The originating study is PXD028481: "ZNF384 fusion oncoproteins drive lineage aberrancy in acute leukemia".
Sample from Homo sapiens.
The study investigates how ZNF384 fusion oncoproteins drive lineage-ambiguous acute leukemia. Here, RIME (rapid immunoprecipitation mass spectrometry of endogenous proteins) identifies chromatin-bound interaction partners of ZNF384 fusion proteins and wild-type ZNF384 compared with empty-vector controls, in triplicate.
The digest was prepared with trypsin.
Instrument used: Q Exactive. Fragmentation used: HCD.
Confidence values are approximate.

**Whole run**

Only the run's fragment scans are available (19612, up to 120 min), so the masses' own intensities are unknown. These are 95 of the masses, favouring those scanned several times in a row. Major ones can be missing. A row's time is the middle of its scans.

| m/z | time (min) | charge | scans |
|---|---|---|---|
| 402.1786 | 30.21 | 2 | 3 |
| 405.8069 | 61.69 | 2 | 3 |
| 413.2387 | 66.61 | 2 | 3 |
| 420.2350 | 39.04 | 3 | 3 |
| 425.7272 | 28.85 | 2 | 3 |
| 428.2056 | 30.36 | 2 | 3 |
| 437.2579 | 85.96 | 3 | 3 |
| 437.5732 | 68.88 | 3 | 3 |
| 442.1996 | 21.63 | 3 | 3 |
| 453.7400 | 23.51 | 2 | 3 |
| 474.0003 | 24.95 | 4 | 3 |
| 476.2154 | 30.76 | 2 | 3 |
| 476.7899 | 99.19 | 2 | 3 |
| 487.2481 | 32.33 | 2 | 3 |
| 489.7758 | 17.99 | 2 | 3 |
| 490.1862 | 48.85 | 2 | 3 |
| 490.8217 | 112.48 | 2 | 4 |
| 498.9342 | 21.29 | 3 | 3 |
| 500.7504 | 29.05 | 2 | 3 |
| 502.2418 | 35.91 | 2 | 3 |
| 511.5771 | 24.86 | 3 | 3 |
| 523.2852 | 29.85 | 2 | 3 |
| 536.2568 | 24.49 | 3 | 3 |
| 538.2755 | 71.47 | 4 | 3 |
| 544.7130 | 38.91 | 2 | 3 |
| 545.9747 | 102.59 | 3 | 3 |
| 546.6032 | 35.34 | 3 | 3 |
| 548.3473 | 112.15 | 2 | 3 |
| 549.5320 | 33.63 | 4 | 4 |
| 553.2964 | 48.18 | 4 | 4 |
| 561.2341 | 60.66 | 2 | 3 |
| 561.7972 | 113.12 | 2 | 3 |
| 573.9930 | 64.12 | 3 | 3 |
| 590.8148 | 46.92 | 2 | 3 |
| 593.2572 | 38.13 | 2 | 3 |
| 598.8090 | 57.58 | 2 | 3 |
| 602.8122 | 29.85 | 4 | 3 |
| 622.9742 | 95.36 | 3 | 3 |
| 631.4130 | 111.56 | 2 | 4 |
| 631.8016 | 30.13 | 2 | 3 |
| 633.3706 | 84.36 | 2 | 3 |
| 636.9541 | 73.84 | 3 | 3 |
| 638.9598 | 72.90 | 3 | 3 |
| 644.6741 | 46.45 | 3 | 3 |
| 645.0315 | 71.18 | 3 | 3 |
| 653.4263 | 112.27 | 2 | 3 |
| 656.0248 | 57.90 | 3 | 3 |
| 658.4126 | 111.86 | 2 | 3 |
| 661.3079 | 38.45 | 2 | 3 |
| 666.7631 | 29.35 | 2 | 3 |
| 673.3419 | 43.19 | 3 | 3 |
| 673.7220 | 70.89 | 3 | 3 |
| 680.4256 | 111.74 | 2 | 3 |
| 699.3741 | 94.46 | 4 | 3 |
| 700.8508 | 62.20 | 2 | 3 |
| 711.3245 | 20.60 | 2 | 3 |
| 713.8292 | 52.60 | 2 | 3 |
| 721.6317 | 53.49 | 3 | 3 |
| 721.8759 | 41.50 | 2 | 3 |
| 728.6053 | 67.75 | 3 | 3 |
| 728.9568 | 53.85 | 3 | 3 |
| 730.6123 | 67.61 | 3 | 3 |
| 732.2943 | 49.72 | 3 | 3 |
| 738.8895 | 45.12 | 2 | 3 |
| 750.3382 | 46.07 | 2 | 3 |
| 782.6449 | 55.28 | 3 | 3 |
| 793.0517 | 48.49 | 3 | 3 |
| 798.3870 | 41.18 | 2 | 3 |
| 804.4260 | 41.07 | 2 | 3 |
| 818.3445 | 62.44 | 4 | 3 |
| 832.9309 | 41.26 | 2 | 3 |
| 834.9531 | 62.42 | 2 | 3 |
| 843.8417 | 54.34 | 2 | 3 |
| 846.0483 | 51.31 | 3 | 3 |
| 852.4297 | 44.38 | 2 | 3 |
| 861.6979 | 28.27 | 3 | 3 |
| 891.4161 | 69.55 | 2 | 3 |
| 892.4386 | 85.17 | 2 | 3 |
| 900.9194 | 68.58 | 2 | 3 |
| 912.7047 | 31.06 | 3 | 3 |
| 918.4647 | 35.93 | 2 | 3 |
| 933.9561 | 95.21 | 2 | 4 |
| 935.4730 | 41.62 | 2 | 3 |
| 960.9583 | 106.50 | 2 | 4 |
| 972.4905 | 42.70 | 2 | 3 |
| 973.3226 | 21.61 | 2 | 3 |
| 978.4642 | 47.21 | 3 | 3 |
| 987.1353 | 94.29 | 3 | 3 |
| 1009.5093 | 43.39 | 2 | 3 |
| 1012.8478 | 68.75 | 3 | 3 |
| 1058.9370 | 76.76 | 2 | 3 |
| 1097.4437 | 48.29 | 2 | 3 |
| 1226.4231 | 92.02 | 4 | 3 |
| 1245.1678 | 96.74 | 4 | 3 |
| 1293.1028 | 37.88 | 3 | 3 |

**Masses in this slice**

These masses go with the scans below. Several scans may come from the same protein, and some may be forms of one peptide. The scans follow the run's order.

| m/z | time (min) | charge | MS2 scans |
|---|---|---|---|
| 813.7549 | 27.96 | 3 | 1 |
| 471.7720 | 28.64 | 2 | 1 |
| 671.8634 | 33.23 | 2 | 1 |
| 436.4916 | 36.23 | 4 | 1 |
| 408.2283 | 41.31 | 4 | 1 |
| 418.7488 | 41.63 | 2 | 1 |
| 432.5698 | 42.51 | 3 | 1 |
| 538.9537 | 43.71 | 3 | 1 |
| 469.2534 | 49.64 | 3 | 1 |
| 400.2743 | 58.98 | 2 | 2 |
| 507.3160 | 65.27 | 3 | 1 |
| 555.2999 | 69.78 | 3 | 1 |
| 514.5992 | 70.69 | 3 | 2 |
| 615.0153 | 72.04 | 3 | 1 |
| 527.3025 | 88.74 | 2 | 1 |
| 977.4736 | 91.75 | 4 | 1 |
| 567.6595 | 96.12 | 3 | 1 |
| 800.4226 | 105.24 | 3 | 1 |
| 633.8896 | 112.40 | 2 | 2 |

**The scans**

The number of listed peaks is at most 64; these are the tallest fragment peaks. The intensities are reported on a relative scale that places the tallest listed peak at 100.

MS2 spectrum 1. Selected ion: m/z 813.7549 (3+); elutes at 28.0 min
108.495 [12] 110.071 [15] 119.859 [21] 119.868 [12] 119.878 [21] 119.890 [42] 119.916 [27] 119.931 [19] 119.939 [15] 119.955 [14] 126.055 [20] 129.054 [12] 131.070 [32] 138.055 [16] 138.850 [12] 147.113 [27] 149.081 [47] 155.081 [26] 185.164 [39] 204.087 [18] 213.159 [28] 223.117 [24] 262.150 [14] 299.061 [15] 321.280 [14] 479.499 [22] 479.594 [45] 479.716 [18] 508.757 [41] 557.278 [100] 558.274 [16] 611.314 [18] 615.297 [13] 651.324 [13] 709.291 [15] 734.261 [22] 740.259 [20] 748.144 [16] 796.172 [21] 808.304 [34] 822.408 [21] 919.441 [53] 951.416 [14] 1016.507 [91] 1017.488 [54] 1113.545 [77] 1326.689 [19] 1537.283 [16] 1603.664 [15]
Leading candidate: VLGQSSSKPAAAATGPPPGNTSSTQK
Match confidence: 0.90
Source protein: Activity-dependent neuroprotector homeobox protein (ADNP, Q9H2P0)
Peaks accounted for: y1 = 147.113; y6 = 651.324; y8 = 822.408; y9 = 919.441; y10 = 1016.507; y10++ = 508.757; y11 = 1113.545; y11++ = 557.278; b2 = 213.159; b15 = 1326.689; a2 = 185.164

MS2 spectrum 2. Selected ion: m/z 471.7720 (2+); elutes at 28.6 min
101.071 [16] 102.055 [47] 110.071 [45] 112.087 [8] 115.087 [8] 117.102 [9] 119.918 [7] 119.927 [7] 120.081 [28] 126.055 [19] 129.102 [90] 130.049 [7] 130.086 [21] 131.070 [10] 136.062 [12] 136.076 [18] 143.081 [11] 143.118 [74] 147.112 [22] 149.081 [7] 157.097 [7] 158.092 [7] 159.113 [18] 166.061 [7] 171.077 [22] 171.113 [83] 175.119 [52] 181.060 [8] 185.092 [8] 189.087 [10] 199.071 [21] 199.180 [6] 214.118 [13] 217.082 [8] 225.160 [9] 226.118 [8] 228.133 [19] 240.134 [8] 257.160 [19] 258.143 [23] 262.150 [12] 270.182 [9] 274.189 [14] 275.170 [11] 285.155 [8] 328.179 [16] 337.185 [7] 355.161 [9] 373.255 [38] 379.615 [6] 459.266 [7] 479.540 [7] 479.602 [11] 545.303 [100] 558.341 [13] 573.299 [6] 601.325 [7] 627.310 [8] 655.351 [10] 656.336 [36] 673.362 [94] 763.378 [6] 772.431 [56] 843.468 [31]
Leading candidate: VAVQGDVVR
Match confidence: 0.99
Source protein: Bifunctional glutamate/proline--tRNA ligase (EPRS1, P07814)
Peaks accounted for: y1 = 175.119; y2 = 274.189; y3 = 373.255; y5 = 545.303; y6 = 673.362; y6++ = 337.185; y7 = 772.431; y8 = 843.468; b2 = 171.113; b3 = 270.182; y1-NH3 = 158.092; y2-NH3 = 257.160; y6-H2O = 655.351; y6-NH3 = 656.336; y6-H2O++ = 328.179; a2 = 143.118; internal-VQ = 228.133; internal-VQG = 285.155; imm(Q) = 101.071; imm(R-NH3) = 112.087

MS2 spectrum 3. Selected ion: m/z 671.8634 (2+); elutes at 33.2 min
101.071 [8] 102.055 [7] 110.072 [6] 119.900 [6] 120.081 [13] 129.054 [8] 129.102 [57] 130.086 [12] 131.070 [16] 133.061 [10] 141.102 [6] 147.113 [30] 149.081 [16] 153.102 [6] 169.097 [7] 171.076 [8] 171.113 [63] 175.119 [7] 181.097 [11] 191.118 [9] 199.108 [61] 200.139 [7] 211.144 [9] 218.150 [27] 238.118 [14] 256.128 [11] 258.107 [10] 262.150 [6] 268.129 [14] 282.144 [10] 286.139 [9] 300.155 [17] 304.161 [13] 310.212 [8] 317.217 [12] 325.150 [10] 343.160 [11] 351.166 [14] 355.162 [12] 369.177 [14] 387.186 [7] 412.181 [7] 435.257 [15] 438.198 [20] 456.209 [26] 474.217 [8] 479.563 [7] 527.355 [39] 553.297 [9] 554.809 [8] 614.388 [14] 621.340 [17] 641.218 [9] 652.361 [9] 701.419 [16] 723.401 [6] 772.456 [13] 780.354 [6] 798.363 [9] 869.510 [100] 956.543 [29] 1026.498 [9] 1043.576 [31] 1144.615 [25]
Leading candidate: TPTSSPASSPLVAK
Match confidence: 0.99
Source protein: Ribosomal RNA processing protein 1 homolog B (RRP1B, Q14684)
Peaks accounted for: y1 = 147.113; y2 = 218.150; y3 = 317.217; y5 = 527.355; y6 = 614.388; y7 = 701.419; y8 = 772.456; y9 = 869.510; y9++ = 435.257; y10 = 956.543; y11 = 1043.576; y12 = 1144.615; y13++ = 621.340; b2 = 199.108; b3 = 300.155; b4 = 387.186; b5 = 474.217; b11 = 1026.498; y1-H2O = 129.102; y1-NH3 = 130.086; y2-H2O = 200.139; b2-H2O = 181.097; b3-H2O = 282.144; b4-H2O = 369.177; b5-H2O = 456.209; b9-H2O = 798.363; a2 = 171.113; internal-PA-CO = 141.102; internal-PA = 169.097; internal-PL = 211.144; internal-SPA-H2O = 238.118; internal-SPA = 256.128; internal-PTS-H2O = 268.129; internal-PTS = 286.139; internal-PLV = 310.212; internal-SSPA = 343.160; internal-PASSPL = 553.297

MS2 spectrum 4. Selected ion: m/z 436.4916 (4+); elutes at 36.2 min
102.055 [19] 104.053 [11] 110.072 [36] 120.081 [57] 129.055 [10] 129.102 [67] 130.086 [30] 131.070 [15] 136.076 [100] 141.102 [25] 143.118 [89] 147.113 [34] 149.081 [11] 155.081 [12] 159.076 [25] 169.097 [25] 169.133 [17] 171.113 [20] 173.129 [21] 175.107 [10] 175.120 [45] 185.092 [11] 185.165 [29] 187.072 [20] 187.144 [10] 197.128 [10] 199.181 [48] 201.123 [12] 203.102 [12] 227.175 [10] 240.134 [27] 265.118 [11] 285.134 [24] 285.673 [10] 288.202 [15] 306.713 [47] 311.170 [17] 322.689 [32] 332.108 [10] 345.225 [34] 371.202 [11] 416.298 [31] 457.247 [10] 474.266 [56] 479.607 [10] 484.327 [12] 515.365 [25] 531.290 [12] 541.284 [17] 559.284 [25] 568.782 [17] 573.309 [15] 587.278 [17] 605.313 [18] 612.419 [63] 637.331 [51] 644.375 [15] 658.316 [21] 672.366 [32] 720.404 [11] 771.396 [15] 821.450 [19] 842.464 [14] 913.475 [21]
Leading candidate: IFHTVTTTDDPVIRK
Match confidence: 0.90
Source protein: Eukaryotic translation initiation factor 3 subunit D (EIF3D, O15371)
Peaks accounted for: y1 = 147.113; y3 = 416.298; y4 = 515.365; y5 = 612.419; y5++ = 306.713; y7 = 842.464; y10++ = 573.309; y1-H2O = 129.102; y1-NH3 = 130.086; internal-TDD = 332.108; imm(H) = 110.072; imm(F) = 120.081

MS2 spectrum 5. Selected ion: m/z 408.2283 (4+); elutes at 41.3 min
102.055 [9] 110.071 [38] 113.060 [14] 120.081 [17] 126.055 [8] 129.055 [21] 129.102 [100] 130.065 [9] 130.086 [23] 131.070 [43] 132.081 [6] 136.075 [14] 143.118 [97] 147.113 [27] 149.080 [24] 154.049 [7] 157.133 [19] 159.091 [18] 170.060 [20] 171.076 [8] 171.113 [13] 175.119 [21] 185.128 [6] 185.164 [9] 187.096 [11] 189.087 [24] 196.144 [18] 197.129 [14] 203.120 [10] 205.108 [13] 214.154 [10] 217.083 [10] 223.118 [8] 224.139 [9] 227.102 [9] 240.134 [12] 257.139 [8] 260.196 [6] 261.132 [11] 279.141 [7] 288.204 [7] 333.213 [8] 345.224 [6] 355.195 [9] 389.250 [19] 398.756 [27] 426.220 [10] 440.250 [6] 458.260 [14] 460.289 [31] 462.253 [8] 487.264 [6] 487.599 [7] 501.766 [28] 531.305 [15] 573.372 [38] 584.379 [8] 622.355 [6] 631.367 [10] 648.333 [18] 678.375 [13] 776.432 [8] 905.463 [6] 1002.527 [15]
Leading candidate: GLSEKLPEKWESVK
Match confidence: 0.99
Source protein: Ribosomal L1 domain-containing protein 1 (RSL1D1, O76021)
Peaks accounted for: y1 = 147.113; y3 = 333.213; y4 = 462.253; y5 = 648.333; y6 = 776.432; y7 = 905.463; y8 = 1002.527; y8++ = 501.766; y10++ = 622.355; y12+++ = 487.264; b2 = 171.113; y1-H2O = 129.102; y1-NH3 = 130.086; y4-NH3++ = 223.118; b3-H2O = 240.134; a2 = 143.118; internal-PEK = 355.195; internal-LSEK = 458.260; imm(E) = 102.055; imm(W) = 159.091; y12+++ isotope = 487.599

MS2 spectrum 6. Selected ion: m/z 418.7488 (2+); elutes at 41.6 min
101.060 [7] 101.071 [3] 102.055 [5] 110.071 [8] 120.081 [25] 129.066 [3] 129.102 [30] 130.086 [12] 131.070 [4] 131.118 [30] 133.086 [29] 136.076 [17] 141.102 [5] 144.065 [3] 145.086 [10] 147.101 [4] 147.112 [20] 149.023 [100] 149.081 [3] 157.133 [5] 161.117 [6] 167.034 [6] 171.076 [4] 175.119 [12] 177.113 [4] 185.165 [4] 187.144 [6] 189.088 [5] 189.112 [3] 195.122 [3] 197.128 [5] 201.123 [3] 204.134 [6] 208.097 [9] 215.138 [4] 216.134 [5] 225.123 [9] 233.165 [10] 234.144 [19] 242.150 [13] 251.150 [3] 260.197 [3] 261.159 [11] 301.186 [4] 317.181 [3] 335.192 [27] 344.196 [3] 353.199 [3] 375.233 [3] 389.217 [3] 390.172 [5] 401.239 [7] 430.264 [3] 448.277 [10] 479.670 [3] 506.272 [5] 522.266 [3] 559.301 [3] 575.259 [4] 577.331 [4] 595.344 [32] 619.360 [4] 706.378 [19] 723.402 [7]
Leading candidate: LQFLTSK
Match confidence: 0.99
Source protein: Zinc finger protein 280C (ZNF280C, Q8ND82)
Peaks accounted for: y1 = 147.112; y2 = 234.144; y3 = 335.192; y4 = 448.277; y5 = 595.344; y6 = 723.402; b2 = 242.150; b3 = 389.217; y1-H2O = 129.102; y1-NH3 = 130.086; y2-H2O = 216.134; y3-H2O = 317.181; y4-H2O = 430.264; y5-H2O = 577.331; y6-NH3 = 706.378; y6-H2O++ = 353.199; b2-NH3 = 225.123; imm(Q) = 101.071; imm(F) = 120.081

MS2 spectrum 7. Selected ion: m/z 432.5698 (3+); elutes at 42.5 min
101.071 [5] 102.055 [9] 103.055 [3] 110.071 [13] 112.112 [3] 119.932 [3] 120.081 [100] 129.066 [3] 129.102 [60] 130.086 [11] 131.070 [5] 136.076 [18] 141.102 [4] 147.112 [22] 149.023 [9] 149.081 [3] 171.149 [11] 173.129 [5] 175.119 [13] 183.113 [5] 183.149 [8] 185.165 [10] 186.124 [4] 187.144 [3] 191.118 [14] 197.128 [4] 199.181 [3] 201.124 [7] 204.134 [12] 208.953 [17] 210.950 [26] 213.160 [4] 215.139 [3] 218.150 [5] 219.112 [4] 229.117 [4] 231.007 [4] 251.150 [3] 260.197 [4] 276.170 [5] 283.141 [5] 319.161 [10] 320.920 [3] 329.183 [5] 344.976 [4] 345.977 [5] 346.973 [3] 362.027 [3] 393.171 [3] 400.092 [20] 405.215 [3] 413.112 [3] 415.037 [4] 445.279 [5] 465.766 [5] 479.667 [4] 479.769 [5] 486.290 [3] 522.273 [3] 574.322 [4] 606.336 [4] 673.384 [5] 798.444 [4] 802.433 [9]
Leading candidate: FAFKEVEVQAK
Match confidence: 0.99
Source protein: pre-rRNA 2'-O-ribose RNA methyltransferase FTSJ3 (FTSJ3, Q8IY81)
Peaks accounted for: y1 = 147.112; y2 = 218.150; y4 = 445.279; y5 = 574.322; y6 = 673.384; y7 = 802.433; y8++ = 465.766; b2 = 219.112; y1-H2O = 129.102; y1-NH3 = 130.086; y2-NH3 = 201.124; y3-NH3 = 329.183; a2 = 191.118; internal-FKE = 405.215; imm(Q) = 101.071; imm(E) = 102.055; imm(F) = 120.081

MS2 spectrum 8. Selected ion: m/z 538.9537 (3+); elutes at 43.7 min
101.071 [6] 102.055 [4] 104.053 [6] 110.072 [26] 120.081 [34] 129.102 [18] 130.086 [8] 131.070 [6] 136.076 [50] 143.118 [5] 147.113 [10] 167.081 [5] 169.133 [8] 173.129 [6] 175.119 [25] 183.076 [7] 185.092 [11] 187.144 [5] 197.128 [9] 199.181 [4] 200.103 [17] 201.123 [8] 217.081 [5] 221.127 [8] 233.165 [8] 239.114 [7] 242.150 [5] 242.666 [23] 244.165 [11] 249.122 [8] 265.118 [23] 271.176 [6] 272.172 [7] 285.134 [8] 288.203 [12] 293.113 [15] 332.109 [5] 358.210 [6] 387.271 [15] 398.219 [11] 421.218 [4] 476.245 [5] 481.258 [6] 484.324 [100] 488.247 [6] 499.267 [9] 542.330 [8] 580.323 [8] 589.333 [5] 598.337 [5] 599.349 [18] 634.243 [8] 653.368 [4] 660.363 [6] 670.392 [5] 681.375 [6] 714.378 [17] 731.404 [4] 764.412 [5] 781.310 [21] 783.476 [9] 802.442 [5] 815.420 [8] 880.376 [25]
Against scan 4, the neutral mass is about 128.10 Da lighter. Shifted by that mass, divided by the ion's charge: scan 4's y3 to 288.203 (y2 here), y4 to 387.271 (y3 here), y5 to 484.324 (y4 here), y5++ to 242.666 (y4++ here), y7 to 714.378 (y6 here).
Leading candidate: IFHTVTTTDDPVIR
Match confidence: 0.99
Source protein: Eukaryotic translation initiation factor 3 subunit D (EIF3D, O15371)
Peaks accounted for: y1 = 175.119; y2 = 288.203; y3 = 387.271; y4 = 484.324; y4++ = 242.666; y5 = 599.349; y6 = 714.378; y7 = 815.420; b3 = 398.219; b4 = 499.267; b5 = 598.337; y2-NH3 = 271.176; b4-H2O = 481.258; b5-H2O = 580.323; b6-H2O = 681.375; a2 = 233.165; internal-PV-CO = 169.133; internal-TV-CO = 173.129; internal-PV = 197.128; internal-TV = 201.123; internal-TD = 217.081; internal-HT = 239.114; internal-FH = 285.134; internal-TDD = 332.109; imm(H) = 110.072; imm(F) = 120.081

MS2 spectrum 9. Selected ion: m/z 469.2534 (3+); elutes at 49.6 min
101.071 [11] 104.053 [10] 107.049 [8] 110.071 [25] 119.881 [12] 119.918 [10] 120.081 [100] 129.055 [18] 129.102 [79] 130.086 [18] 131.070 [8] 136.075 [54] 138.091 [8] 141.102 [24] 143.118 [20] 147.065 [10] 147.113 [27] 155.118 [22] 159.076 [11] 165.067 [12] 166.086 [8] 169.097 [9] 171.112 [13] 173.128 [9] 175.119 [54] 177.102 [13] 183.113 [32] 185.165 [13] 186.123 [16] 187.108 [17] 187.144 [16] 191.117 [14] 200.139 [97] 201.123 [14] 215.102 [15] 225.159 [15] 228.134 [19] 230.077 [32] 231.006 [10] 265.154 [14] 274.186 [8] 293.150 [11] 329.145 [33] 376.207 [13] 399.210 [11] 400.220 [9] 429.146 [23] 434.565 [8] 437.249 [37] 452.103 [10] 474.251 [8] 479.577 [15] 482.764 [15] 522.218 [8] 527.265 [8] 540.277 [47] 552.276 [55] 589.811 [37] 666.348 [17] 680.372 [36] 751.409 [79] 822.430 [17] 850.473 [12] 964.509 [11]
Leading candidate: NLVDNVAKDYVR
Match confidence: 0.99
Source protein: GTP-binding protein 4 (GTPBP4, Q9BZE4)
Peaks accounted for: y1 = 175.119; y2 = 274.186; y3 = 437.249; y4 = 552.276; y5 = 680.372; y6 = 751.409; y6++ = 376.207; y7 = 850.473; y8++ = 482.764; y9++ = 540.277; y10++ = 589.811; b2 = 228.134; y8-NH3++ = 474.251; a2 = 200.139; internal-VA-CO = 143.118; internal-VA = 171.112; internal-VD-CO = 187.108; internal-VD = 215.102; internal-DN = 230.077; internal-VDN = 329.145; imm(Y) = 136.075

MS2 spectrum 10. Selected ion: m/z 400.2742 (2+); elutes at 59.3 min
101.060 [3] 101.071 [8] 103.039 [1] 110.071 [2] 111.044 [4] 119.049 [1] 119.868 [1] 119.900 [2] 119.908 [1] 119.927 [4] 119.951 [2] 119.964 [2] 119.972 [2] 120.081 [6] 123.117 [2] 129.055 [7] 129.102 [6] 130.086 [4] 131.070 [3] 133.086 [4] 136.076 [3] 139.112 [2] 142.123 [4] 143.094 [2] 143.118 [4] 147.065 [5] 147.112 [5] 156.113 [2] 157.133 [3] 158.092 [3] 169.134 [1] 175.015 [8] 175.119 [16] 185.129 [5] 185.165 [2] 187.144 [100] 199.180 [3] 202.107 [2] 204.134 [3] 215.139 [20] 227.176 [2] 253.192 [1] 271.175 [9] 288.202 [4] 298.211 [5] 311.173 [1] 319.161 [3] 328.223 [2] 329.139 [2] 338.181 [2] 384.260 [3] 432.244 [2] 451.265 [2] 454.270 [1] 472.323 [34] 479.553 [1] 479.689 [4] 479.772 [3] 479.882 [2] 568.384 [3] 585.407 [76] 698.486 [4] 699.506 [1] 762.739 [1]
Leading candidate: TLLAILR
Match confidence: 0.95
Source protein: DNA replication licensing factor MCM7 (MCM7, P33993) (or a close relative)
Peaks accounted for: y1 = 175.119; y2 = 288.202; y4 = 472.323; y5 = 585.407; y6 = 698.486; b2 = 215.139; b3 = 328.223; y1-NH3 = 158.092; y2-NH3 = 271.175; y3-NH3 = 384.260; y5-NH3 = 568.384; a2 = 187.144; internal-LA-CO = 157.133; internal-LA = 185.129; internal-LL-CO = 199.180; internal-LL = 227.176; internal-LLA = 298.211

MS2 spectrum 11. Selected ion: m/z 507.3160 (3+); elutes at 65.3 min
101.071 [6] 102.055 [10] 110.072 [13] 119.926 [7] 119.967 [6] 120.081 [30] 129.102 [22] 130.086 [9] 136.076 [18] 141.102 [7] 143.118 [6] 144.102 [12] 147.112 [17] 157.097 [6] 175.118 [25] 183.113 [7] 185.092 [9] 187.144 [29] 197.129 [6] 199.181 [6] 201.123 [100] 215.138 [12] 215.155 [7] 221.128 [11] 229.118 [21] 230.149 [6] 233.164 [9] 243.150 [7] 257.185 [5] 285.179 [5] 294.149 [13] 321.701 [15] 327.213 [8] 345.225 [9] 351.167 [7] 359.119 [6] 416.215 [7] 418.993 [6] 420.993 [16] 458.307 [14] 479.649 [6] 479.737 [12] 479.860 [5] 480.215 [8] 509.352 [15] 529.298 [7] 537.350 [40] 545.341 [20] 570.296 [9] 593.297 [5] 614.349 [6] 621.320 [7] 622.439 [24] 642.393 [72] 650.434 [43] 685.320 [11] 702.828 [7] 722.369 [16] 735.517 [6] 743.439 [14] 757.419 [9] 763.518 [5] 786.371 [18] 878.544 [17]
Leading candidate: RLGPLLLDPSLAVR
Match confidence: 0.99
Source protein: HEAT repeat-containing protein 3 (HEATR3, Q7Z4Q2)
Peaks accounted for: y1 = 175.118; y3 = 345.225; y4 = 458.307; y5 = 545.341; y6 = 642.393; y6++ = 321.701; y7 = 757.419; b3 = 327.213; b5 = 537.350; b6 = 650.434; b7 = 763.518; b8 = 878.544; a5 = 509.352; a6 = 622.439

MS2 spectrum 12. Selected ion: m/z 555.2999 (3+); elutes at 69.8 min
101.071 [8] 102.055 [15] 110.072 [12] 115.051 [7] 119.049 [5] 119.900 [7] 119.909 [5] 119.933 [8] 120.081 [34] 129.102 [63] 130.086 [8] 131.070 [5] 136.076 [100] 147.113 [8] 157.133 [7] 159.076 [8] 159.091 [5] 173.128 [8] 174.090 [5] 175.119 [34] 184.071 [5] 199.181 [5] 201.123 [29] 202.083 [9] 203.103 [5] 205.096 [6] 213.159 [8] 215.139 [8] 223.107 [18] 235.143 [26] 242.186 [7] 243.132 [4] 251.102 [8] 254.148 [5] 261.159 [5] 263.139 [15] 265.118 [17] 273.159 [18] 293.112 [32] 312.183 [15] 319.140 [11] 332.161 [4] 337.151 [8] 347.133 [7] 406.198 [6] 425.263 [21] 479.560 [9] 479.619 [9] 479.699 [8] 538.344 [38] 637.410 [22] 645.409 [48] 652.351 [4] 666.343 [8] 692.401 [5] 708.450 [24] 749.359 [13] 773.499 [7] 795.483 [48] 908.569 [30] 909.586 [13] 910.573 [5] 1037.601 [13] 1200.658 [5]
Leading candidate: GGSYVYELSAVLIHR
Match confidence: 0.99
Source protein: Ubiquitin carboxyl-terminal hydrolase 48 (USP48, Q86UV5)
Peaks accounted for: y1 = 175.119; y2 = 312.183; y3 = 425.263; y4 = 538.344; y5 = 637.410; y6 = 708.450; y7 = 795.483; y8 = 908.569; y9 = 1037.601; y10 = 1200.658; b2 = 115.051; b3 = 202.083; y4-NH3++ = 261.159; b3-H2O = 184.071; b4-H2O = 347.133; a3 = 174.090; internal-SA = 159.076; internal-LS-CO = 173.128; internal-LS = 201.123; internal-VL = 213.159; internal-EL-CO = 215.139; internal-SY-CO = 223.107; internal-YV-CO = 235.143; internal-EL = 243.132; internal-SY = 251.102; internal-YV = 263.139; internal-YE-CO = 265.118; internal-YE = 293.112; internal-YEL = 406.198; imm(E) = 102.055; imm(H) = 110.072; imm(Y) = 136.076

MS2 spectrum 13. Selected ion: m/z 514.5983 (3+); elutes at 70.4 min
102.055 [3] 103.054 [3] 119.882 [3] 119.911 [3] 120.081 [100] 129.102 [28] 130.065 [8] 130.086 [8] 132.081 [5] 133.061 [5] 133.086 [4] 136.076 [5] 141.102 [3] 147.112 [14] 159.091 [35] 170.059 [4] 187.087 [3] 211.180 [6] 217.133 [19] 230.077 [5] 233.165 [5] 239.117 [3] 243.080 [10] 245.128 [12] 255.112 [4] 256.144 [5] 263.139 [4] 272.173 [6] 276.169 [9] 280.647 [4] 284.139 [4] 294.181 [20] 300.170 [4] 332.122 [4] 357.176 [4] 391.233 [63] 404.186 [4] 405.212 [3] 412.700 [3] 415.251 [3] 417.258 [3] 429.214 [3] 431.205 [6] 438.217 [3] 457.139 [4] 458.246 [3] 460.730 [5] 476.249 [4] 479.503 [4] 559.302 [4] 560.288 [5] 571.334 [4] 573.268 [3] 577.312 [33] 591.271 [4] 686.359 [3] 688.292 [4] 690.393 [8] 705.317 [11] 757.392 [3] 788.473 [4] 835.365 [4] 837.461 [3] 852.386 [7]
Leading candidate: FKEAN[+0.9840]NFLWPFK
Match confidence: 0.90
Not ruled out: FKEANN[+0.9840]FLWPFK (prob. 0.10)
Source protein: Large ribosomal subunit protein uL30 (RPL7, P18124)
Peaks accounted for (best match): y1 = 147.112; y2 = 294.181; y3 = 391.233; y4 = 577.312; y5 = 690.393; y6 = 837.461; b2 = 276.169; b3 = 405.212; b4 = 476.249; b5 = 591.271; b6 = 705.317; b7 = 852.386; y1-H2O = 129.102; y1-NH3 = 130.086; y4-H2O = 559.302; y4-NH3 = 560.288; y4-NH3++ = 280.647; b5-H2O = 573.268; b6-NH3 = 688.292; b7-NH3 = 835.365; internal-PF-CO = 217.133; internal-N[+0.9840]N = 230.077; internal-PF = 245.128; internal-WP-CO = 256.144; internal-LW-CO = 272.173; internal-WP = 284.139; internal-LW = 300.170; internal-WPF = 431.205; imm(E) = 102.055; imm(F) = 120.081; imm(W) = 159.091

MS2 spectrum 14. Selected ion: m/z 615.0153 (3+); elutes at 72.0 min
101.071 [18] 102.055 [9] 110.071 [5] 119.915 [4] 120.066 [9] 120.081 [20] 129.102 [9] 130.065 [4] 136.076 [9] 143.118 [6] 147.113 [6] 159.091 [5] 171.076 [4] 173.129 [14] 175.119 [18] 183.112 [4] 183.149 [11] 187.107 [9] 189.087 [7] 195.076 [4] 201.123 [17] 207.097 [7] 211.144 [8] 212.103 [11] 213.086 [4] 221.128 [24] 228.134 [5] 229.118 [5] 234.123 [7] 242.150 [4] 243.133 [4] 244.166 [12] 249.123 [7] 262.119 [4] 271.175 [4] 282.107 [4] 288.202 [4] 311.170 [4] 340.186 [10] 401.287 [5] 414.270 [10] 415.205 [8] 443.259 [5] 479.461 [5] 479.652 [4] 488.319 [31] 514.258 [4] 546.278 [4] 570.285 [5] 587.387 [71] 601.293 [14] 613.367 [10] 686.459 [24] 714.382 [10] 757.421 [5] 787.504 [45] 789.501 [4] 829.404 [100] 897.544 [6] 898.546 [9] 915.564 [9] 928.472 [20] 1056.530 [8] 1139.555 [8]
Leading candidate: VREESLDVQTVVSLLR
Match confidence: 0.99
Source protein: Zinc finger and BTB domain-containing protein 40 (ZBTB40, Q9NUA8)
Peaks accounted for: y1 = 175.119; y2 = 288.202; y3 = 401.287; y4 = 488.319; y5 = 587.387; y6 = 686.459; y7 = 787.504; y8 = 915.564; b4 = 514.258; b5 = 601.293; b6 = 714.382; b7 = 829.404; b7++ = 415.205; b8 = 928.472; b9 = 1056.530; y2-NH3 = 271.175; y8-H2O = 897.544; y11-NH3++ = 613.367; b2-NH3++ = 120.081; b4-NH3++ = 249.123; b10-H2O++ = 570.285; internal-SL-CO = 173.129; internal-SL-H2O = 183.112; internal-VS = 187.107; internal-SL = 201.123; internal-VQ = 228.134; internal-LD = 229.118; imm(Q) = 101.071; imm(E) = 102.055

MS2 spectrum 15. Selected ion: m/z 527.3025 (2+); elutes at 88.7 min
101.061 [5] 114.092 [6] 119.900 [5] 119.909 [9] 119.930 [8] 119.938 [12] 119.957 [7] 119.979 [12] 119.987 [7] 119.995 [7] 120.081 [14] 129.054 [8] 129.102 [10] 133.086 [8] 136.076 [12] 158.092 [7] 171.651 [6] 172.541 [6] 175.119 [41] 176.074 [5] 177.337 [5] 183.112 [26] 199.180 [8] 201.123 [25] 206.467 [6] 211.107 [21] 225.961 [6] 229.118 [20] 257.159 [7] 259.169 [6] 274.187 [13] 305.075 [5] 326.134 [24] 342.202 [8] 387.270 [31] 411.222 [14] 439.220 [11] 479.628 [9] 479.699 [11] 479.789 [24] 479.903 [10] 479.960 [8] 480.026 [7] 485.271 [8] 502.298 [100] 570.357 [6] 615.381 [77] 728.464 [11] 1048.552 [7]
Leading candidate: [-17.0265]-QVDLIDLVR
Match confidence: 0.99
Source protein: General transcription factor 3C polypeptide 4 (GTF3C4, Q9UKN8)
Peaks accounted for: y1 = 175.119; y2 = 274.187; y3 = 387.270; y4 = 502.298; y5 = 615.381; y6 = 728.464; b2 = 211.107; b3 = 326.134; b4 = 439.220; y1-NH3 = 158.092; y2-NH3 = 257.159; y4-NH3 = 485.271; a2 = 183.112; a4 = 411.222; internal-DL-CO = 201.123; internal-DL = 229.118; internal-DLI = 342.202

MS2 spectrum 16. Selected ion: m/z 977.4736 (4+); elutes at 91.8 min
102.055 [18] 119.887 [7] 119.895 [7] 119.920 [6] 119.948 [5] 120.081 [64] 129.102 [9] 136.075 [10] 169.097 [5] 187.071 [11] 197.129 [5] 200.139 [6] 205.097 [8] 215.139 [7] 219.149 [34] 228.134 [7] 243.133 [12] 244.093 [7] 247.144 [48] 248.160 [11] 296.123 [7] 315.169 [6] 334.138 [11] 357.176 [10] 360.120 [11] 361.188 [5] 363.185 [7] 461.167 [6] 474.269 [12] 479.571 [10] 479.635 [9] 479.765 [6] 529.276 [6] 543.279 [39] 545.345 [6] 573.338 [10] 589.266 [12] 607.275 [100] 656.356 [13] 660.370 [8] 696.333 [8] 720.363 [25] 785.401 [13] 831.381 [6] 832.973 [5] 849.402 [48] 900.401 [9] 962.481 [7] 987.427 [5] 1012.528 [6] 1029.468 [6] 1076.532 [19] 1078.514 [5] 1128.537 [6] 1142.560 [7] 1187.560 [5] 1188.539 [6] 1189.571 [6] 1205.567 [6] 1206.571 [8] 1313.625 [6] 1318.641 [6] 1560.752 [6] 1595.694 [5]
Leading candidate: VFVGGLSPDTSEEQIKEYFGAFGEIENIELPM[+15.9949]DTK via the M+1 peak
Match confidence: 0.80
Not ruled out: VFVGGLSPDTSEEQ[+0.9840]IKEYFGAFGEIENIELPM[+15.9949]DTK (prob. 0.05)
Source protein: Heterogeneous nuclear ribonucleoprotein D-like (HNRNPDL, O14979)
Peaks accounted for (best match): y2 = 248.160; y3 = 363.185; y5 = 607.275; y6 = 720.363; y7 = 849.402; y8 = 962.481; y9 = 1076.532; y10 = 1205.567; y32+++ = 1187.560; b2 = 247.144; b6 = 573.338; b7 = 660.370; b12 = 1189.571; y1-H2O = 129.102; y5-CH4SO = 543.279; y5-H2O = 589.266; y6-CH4SO = 656.356; y7-CH4SO = 785.401; y7-H2O = 831.381; y9-CH4SO = 1012.528; y10-NH3 = 1188.539; a2 = 219.149; a6 = 545.345; internal-GE = 187.071; internal-NI-CO = 200.139; internal-FG = 205.097; internal-EI-CO = 215.139; internal-NI = 228.134; internal-EI = 243.133; internal-EN = 244.093; internal-FGE = 334.138; internal-IEN = 357.176; internal-PM[+15.9949]D = 360.120; internal-FVGG = 361.188; internal-PM[+15.9949]DT = 461.167; imm(E) = 102.055; imm(F) = 120.081; imm(Y) = 136.075; y10 isotope = 1206.571

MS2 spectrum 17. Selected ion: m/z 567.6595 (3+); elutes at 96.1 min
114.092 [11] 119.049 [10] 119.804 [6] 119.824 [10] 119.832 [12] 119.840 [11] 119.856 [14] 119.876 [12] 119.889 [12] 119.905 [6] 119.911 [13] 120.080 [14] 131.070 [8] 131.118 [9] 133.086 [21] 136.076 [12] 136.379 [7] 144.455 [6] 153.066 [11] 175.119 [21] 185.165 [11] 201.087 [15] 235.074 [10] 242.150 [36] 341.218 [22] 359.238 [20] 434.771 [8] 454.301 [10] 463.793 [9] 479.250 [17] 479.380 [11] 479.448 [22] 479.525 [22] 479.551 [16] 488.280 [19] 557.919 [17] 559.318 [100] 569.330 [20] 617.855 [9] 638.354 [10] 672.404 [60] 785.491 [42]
Leading candidate: IQVIDISM[+15.9949]ILAEAIR
Match confidence: 0.99
Source protein: Ribose-phosphate pyrophosphokinase 1 (PRPS1, P60891) (or a close relative)
Peaks accounted for: y1 = 175.119; y3 = 359.238; y4 = 488.280; y5 = 559.318; y6 = 672.404; y7 = 785.491; b2 = 242.150; b3 = 341.218; b4 = 454.301; b5 = 569.330; internal-AE = 201.087; internal-SM[+15.9949] = 235.074

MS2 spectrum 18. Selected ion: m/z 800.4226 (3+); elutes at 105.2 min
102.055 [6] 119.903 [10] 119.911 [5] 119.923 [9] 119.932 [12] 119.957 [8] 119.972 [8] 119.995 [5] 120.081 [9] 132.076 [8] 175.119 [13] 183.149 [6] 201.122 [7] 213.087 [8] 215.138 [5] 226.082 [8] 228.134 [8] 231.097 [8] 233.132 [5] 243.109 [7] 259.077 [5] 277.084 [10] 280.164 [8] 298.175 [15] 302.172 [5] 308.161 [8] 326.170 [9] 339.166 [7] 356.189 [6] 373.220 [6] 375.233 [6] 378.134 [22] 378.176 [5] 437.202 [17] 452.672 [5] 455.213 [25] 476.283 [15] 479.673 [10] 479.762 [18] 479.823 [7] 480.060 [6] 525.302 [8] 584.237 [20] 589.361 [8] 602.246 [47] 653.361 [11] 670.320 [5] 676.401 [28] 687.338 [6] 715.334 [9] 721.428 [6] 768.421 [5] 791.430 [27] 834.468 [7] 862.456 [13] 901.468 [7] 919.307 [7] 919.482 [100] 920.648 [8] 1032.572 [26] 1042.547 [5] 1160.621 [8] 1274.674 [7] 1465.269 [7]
Leading candidate: [-17.0265]-QLTEM[+15.9949]LPSILNQLGADSLTSLR
Match confidence: 0.99
Source protein: Transcription factor BTF3 (BTF3, P20290)
Peaks accounted for: y1 = 175.119; y3 = 375.233; y4 = 476.283; y5 = 589.361; y6 = 676.401; y7 = 791.430; y8 = 862.456; y9 = 919.482; y10 = 1032.572; y11 = 1160.621; y12 = 1274.674; b3 = 326.170; b4 = 455.213; b5 = 602.246; b6 = 715.334; y9-H2O = 901.468; y16-NH3++ = 834.468; b3-H2O = 308.161; b4-H2O = 437.202; b5-H2O = 584.237; a3 = 298.175; a6 = 687.338; internal-SI = 201.122; internal-TE-H2O = 213.087; internal-LT = 215.138; internal-LN = 228.134; internal-TE = 231.097; internal-NQ = 243.109; internal-EM[+15.9949]-H2O = 259.077; internal-EM[+15.9949] = 277.084; internal-SLT = 302.172; internal-TEM[+15.9949] = 378.134; internal-PSILN = 525.302; internal-PSILNQ = 653.361; imm(E) = 102.055

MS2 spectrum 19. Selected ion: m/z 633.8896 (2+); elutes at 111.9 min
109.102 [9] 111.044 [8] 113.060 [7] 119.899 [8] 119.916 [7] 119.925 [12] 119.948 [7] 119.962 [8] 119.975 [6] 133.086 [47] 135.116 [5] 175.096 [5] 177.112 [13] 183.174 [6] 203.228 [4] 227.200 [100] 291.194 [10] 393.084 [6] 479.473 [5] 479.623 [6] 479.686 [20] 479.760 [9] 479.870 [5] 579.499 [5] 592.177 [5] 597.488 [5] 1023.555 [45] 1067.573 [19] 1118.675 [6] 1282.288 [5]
Leading candidate: no confident match

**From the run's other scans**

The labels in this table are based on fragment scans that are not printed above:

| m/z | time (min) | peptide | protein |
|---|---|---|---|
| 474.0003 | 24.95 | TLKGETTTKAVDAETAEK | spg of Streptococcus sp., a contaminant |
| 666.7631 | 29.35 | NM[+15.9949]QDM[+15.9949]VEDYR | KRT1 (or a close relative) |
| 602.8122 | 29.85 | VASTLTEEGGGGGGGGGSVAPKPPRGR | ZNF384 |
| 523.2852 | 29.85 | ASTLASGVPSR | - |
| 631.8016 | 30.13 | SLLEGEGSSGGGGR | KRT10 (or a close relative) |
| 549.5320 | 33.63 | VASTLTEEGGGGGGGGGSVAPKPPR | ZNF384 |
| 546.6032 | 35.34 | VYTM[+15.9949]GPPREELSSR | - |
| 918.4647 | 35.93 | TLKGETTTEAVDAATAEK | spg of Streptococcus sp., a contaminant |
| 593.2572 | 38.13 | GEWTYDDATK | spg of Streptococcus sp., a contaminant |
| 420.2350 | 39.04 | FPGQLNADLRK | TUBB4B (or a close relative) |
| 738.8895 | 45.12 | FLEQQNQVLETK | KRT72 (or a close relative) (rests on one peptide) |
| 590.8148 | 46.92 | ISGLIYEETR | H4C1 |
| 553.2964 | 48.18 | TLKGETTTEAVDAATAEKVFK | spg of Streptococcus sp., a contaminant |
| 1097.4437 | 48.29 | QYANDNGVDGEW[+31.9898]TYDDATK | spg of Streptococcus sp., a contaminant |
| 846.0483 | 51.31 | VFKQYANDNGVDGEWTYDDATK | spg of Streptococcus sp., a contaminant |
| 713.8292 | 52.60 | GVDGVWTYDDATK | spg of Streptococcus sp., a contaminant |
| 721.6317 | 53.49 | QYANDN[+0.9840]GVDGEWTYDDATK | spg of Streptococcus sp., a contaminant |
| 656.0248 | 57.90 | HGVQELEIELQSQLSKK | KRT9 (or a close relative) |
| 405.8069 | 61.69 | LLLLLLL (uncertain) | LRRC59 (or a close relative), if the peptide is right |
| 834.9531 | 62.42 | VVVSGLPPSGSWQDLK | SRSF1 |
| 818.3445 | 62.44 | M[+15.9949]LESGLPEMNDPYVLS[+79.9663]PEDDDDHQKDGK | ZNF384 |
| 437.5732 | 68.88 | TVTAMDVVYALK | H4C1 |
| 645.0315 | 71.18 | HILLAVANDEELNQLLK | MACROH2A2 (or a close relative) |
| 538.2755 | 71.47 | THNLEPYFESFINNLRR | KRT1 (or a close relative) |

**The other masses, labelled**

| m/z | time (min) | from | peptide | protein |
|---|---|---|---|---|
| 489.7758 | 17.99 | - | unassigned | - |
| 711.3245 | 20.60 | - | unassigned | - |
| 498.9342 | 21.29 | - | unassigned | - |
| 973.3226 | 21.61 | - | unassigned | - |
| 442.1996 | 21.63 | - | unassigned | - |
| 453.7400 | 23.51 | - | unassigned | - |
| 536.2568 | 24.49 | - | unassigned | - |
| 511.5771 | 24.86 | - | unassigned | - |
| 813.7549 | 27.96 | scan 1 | VLGQSSSKPAAAATGPPPGNTSSTQK | ADNP |
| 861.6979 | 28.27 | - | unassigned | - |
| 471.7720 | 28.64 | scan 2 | VAVQGDVVR | EPRS1 |
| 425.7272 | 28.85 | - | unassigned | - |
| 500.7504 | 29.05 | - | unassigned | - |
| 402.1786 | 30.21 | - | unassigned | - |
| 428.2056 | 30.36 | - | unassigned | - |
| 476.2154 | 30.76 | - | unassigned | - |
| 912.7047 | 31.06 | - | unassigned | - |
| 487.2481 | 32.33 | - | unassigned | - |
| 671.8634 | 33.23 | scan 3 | TPTSSPASSPLVAK | RRP1B |
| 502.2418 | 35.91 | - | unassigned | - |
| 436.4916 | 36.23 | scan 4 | IFHTVTTTDDPVIRK | EIF3D |
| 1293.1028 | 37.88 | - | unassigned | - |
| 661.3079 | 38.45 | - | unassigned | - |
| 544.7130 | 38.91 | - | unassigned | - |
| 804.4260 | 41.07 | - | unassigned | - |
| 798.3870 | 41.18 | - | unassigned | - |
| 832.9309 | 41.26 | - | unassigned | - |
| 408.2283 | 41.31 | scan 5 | GLSEKLPEKWESVK | RSL1D1 |
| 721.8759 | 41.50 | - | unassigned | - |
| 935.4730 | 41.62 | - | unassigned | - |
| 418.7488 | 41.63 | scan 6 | LQFLTSK | ZNF280C |
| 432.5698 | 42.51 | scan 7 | FAFKEVEVQAK | FTSJ3 |
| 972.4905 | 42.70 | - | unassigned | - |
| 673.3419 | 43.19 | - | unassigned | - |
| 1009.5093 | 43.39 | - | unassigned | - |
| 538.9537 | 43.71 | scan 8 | IFHTVTTTDDPVIR | EIF3D |
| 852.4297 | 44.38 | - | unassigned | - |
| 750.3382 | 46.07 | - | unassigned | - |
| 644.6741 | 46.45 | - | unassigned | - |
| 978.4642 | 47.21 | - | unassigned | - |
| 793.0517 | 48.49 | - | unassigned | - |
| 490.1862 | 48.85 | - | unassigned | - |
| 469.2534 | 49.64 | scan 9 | NLVDNVAKDYVR | GTPBP4 |
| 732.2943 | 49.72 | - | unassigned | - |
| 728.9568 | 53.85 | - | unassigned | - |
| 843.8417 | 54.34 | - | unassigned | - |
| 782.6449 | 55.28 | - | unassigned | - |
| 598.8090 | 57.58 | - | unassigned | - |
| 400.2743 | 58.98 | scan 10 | TLLAILR | MCM7 (or a close relative) |
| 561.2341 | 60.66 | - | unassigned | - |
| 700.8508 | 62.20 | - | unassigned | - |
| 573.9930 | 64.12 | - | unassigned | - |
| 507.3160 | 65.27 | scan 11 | RLGPLLLDPSLAVR | HEATR3 |
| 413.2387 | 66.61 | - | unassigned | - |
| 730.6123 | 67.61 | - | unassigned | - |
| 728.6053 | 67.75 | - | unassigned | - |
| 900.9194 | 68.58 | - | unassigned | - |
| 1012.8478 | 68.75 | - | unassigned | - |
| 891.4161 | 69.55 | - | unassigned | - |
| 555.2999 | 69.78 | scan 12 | GGSYVYELSAVLIHR | USP48 |
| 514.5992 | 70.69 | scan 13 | FKEAN[+0.9840]NFLWPFK (site uncertain) | RPL7 |
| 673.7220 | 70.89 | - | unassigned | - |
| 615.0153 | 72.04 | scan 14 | VREESLDVQTVVSLLR | ZBTB40 |
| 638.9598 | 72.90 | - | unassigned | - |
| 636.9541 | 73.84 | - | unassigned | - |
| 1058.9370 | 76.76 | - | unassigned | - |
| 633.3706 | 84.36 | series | probably a PEG-type polymer or detergent, one of a series 44.026 Da apart in neutral mass | - |
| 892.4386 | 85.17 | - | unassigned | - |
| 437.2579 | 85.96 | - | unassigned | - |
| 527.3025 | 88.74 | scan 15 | [-17.0265]-QVDLIDLVR | GTF3C4 |
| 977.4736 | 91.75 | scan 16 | VFVGGLSPDTSEEQIKEYFGAFGEIENIELPM[+15.9949]DTK via the M+1 peak (uncertain) | HNRNPDL |
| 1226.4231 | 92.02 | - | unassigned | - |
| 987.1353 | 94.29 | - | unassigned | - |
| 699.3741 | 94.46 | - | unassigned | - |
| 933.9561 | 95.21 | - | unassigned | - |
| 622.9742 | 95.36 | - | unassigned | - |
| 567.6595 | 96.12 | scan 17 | IQVIDISM[+15.9949]ILAEAIR | PRPS1 (or a close relative) |
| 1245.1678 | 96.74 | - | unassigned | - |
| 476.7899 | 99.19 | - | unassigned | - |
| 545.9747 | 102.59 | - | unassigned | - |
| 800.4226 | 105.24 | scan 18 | [-17.0265]-QLTEM[+15.9949]LPSILNQLGADSLTSLR | BTF3 |
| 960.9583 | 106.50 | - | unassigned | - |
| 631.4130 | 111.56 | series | probably a PEG-type polymer or detergent, one of a series 44.026 Da apart in neutral mass | - |
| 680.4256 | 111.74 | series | probably a PEG-type polymer or detergent, one of a series 44.026 Da apart in neutral mass | - |
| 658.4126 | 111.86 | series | probably a PEG-type polymer or detergent, one of a series 44.026 Da apart in neutral mass | - |
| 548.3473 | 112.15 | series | probably a PEG-type polymer or detergent, one of a series 44.026 Da apart in neutral mass | - |
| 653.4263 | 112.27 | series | probably a PEG-type polymer or detergent, one of a series 44.026 Da apart in neutral mass | - |
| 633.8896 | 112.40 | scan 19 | unassigned | - |
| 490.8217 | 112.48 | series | probably a PEG-type polymer or detergent, one of a series 44.026 Da apart in neutral mass | - |
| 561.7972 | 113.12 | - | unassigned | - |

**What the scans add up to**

- Scans 4 and 8: 2 peptides of Eukaryotic translation initiation factor 3 subunit D (EIF3D, O15371). These scans cover residues 223-237 of its 548 residues.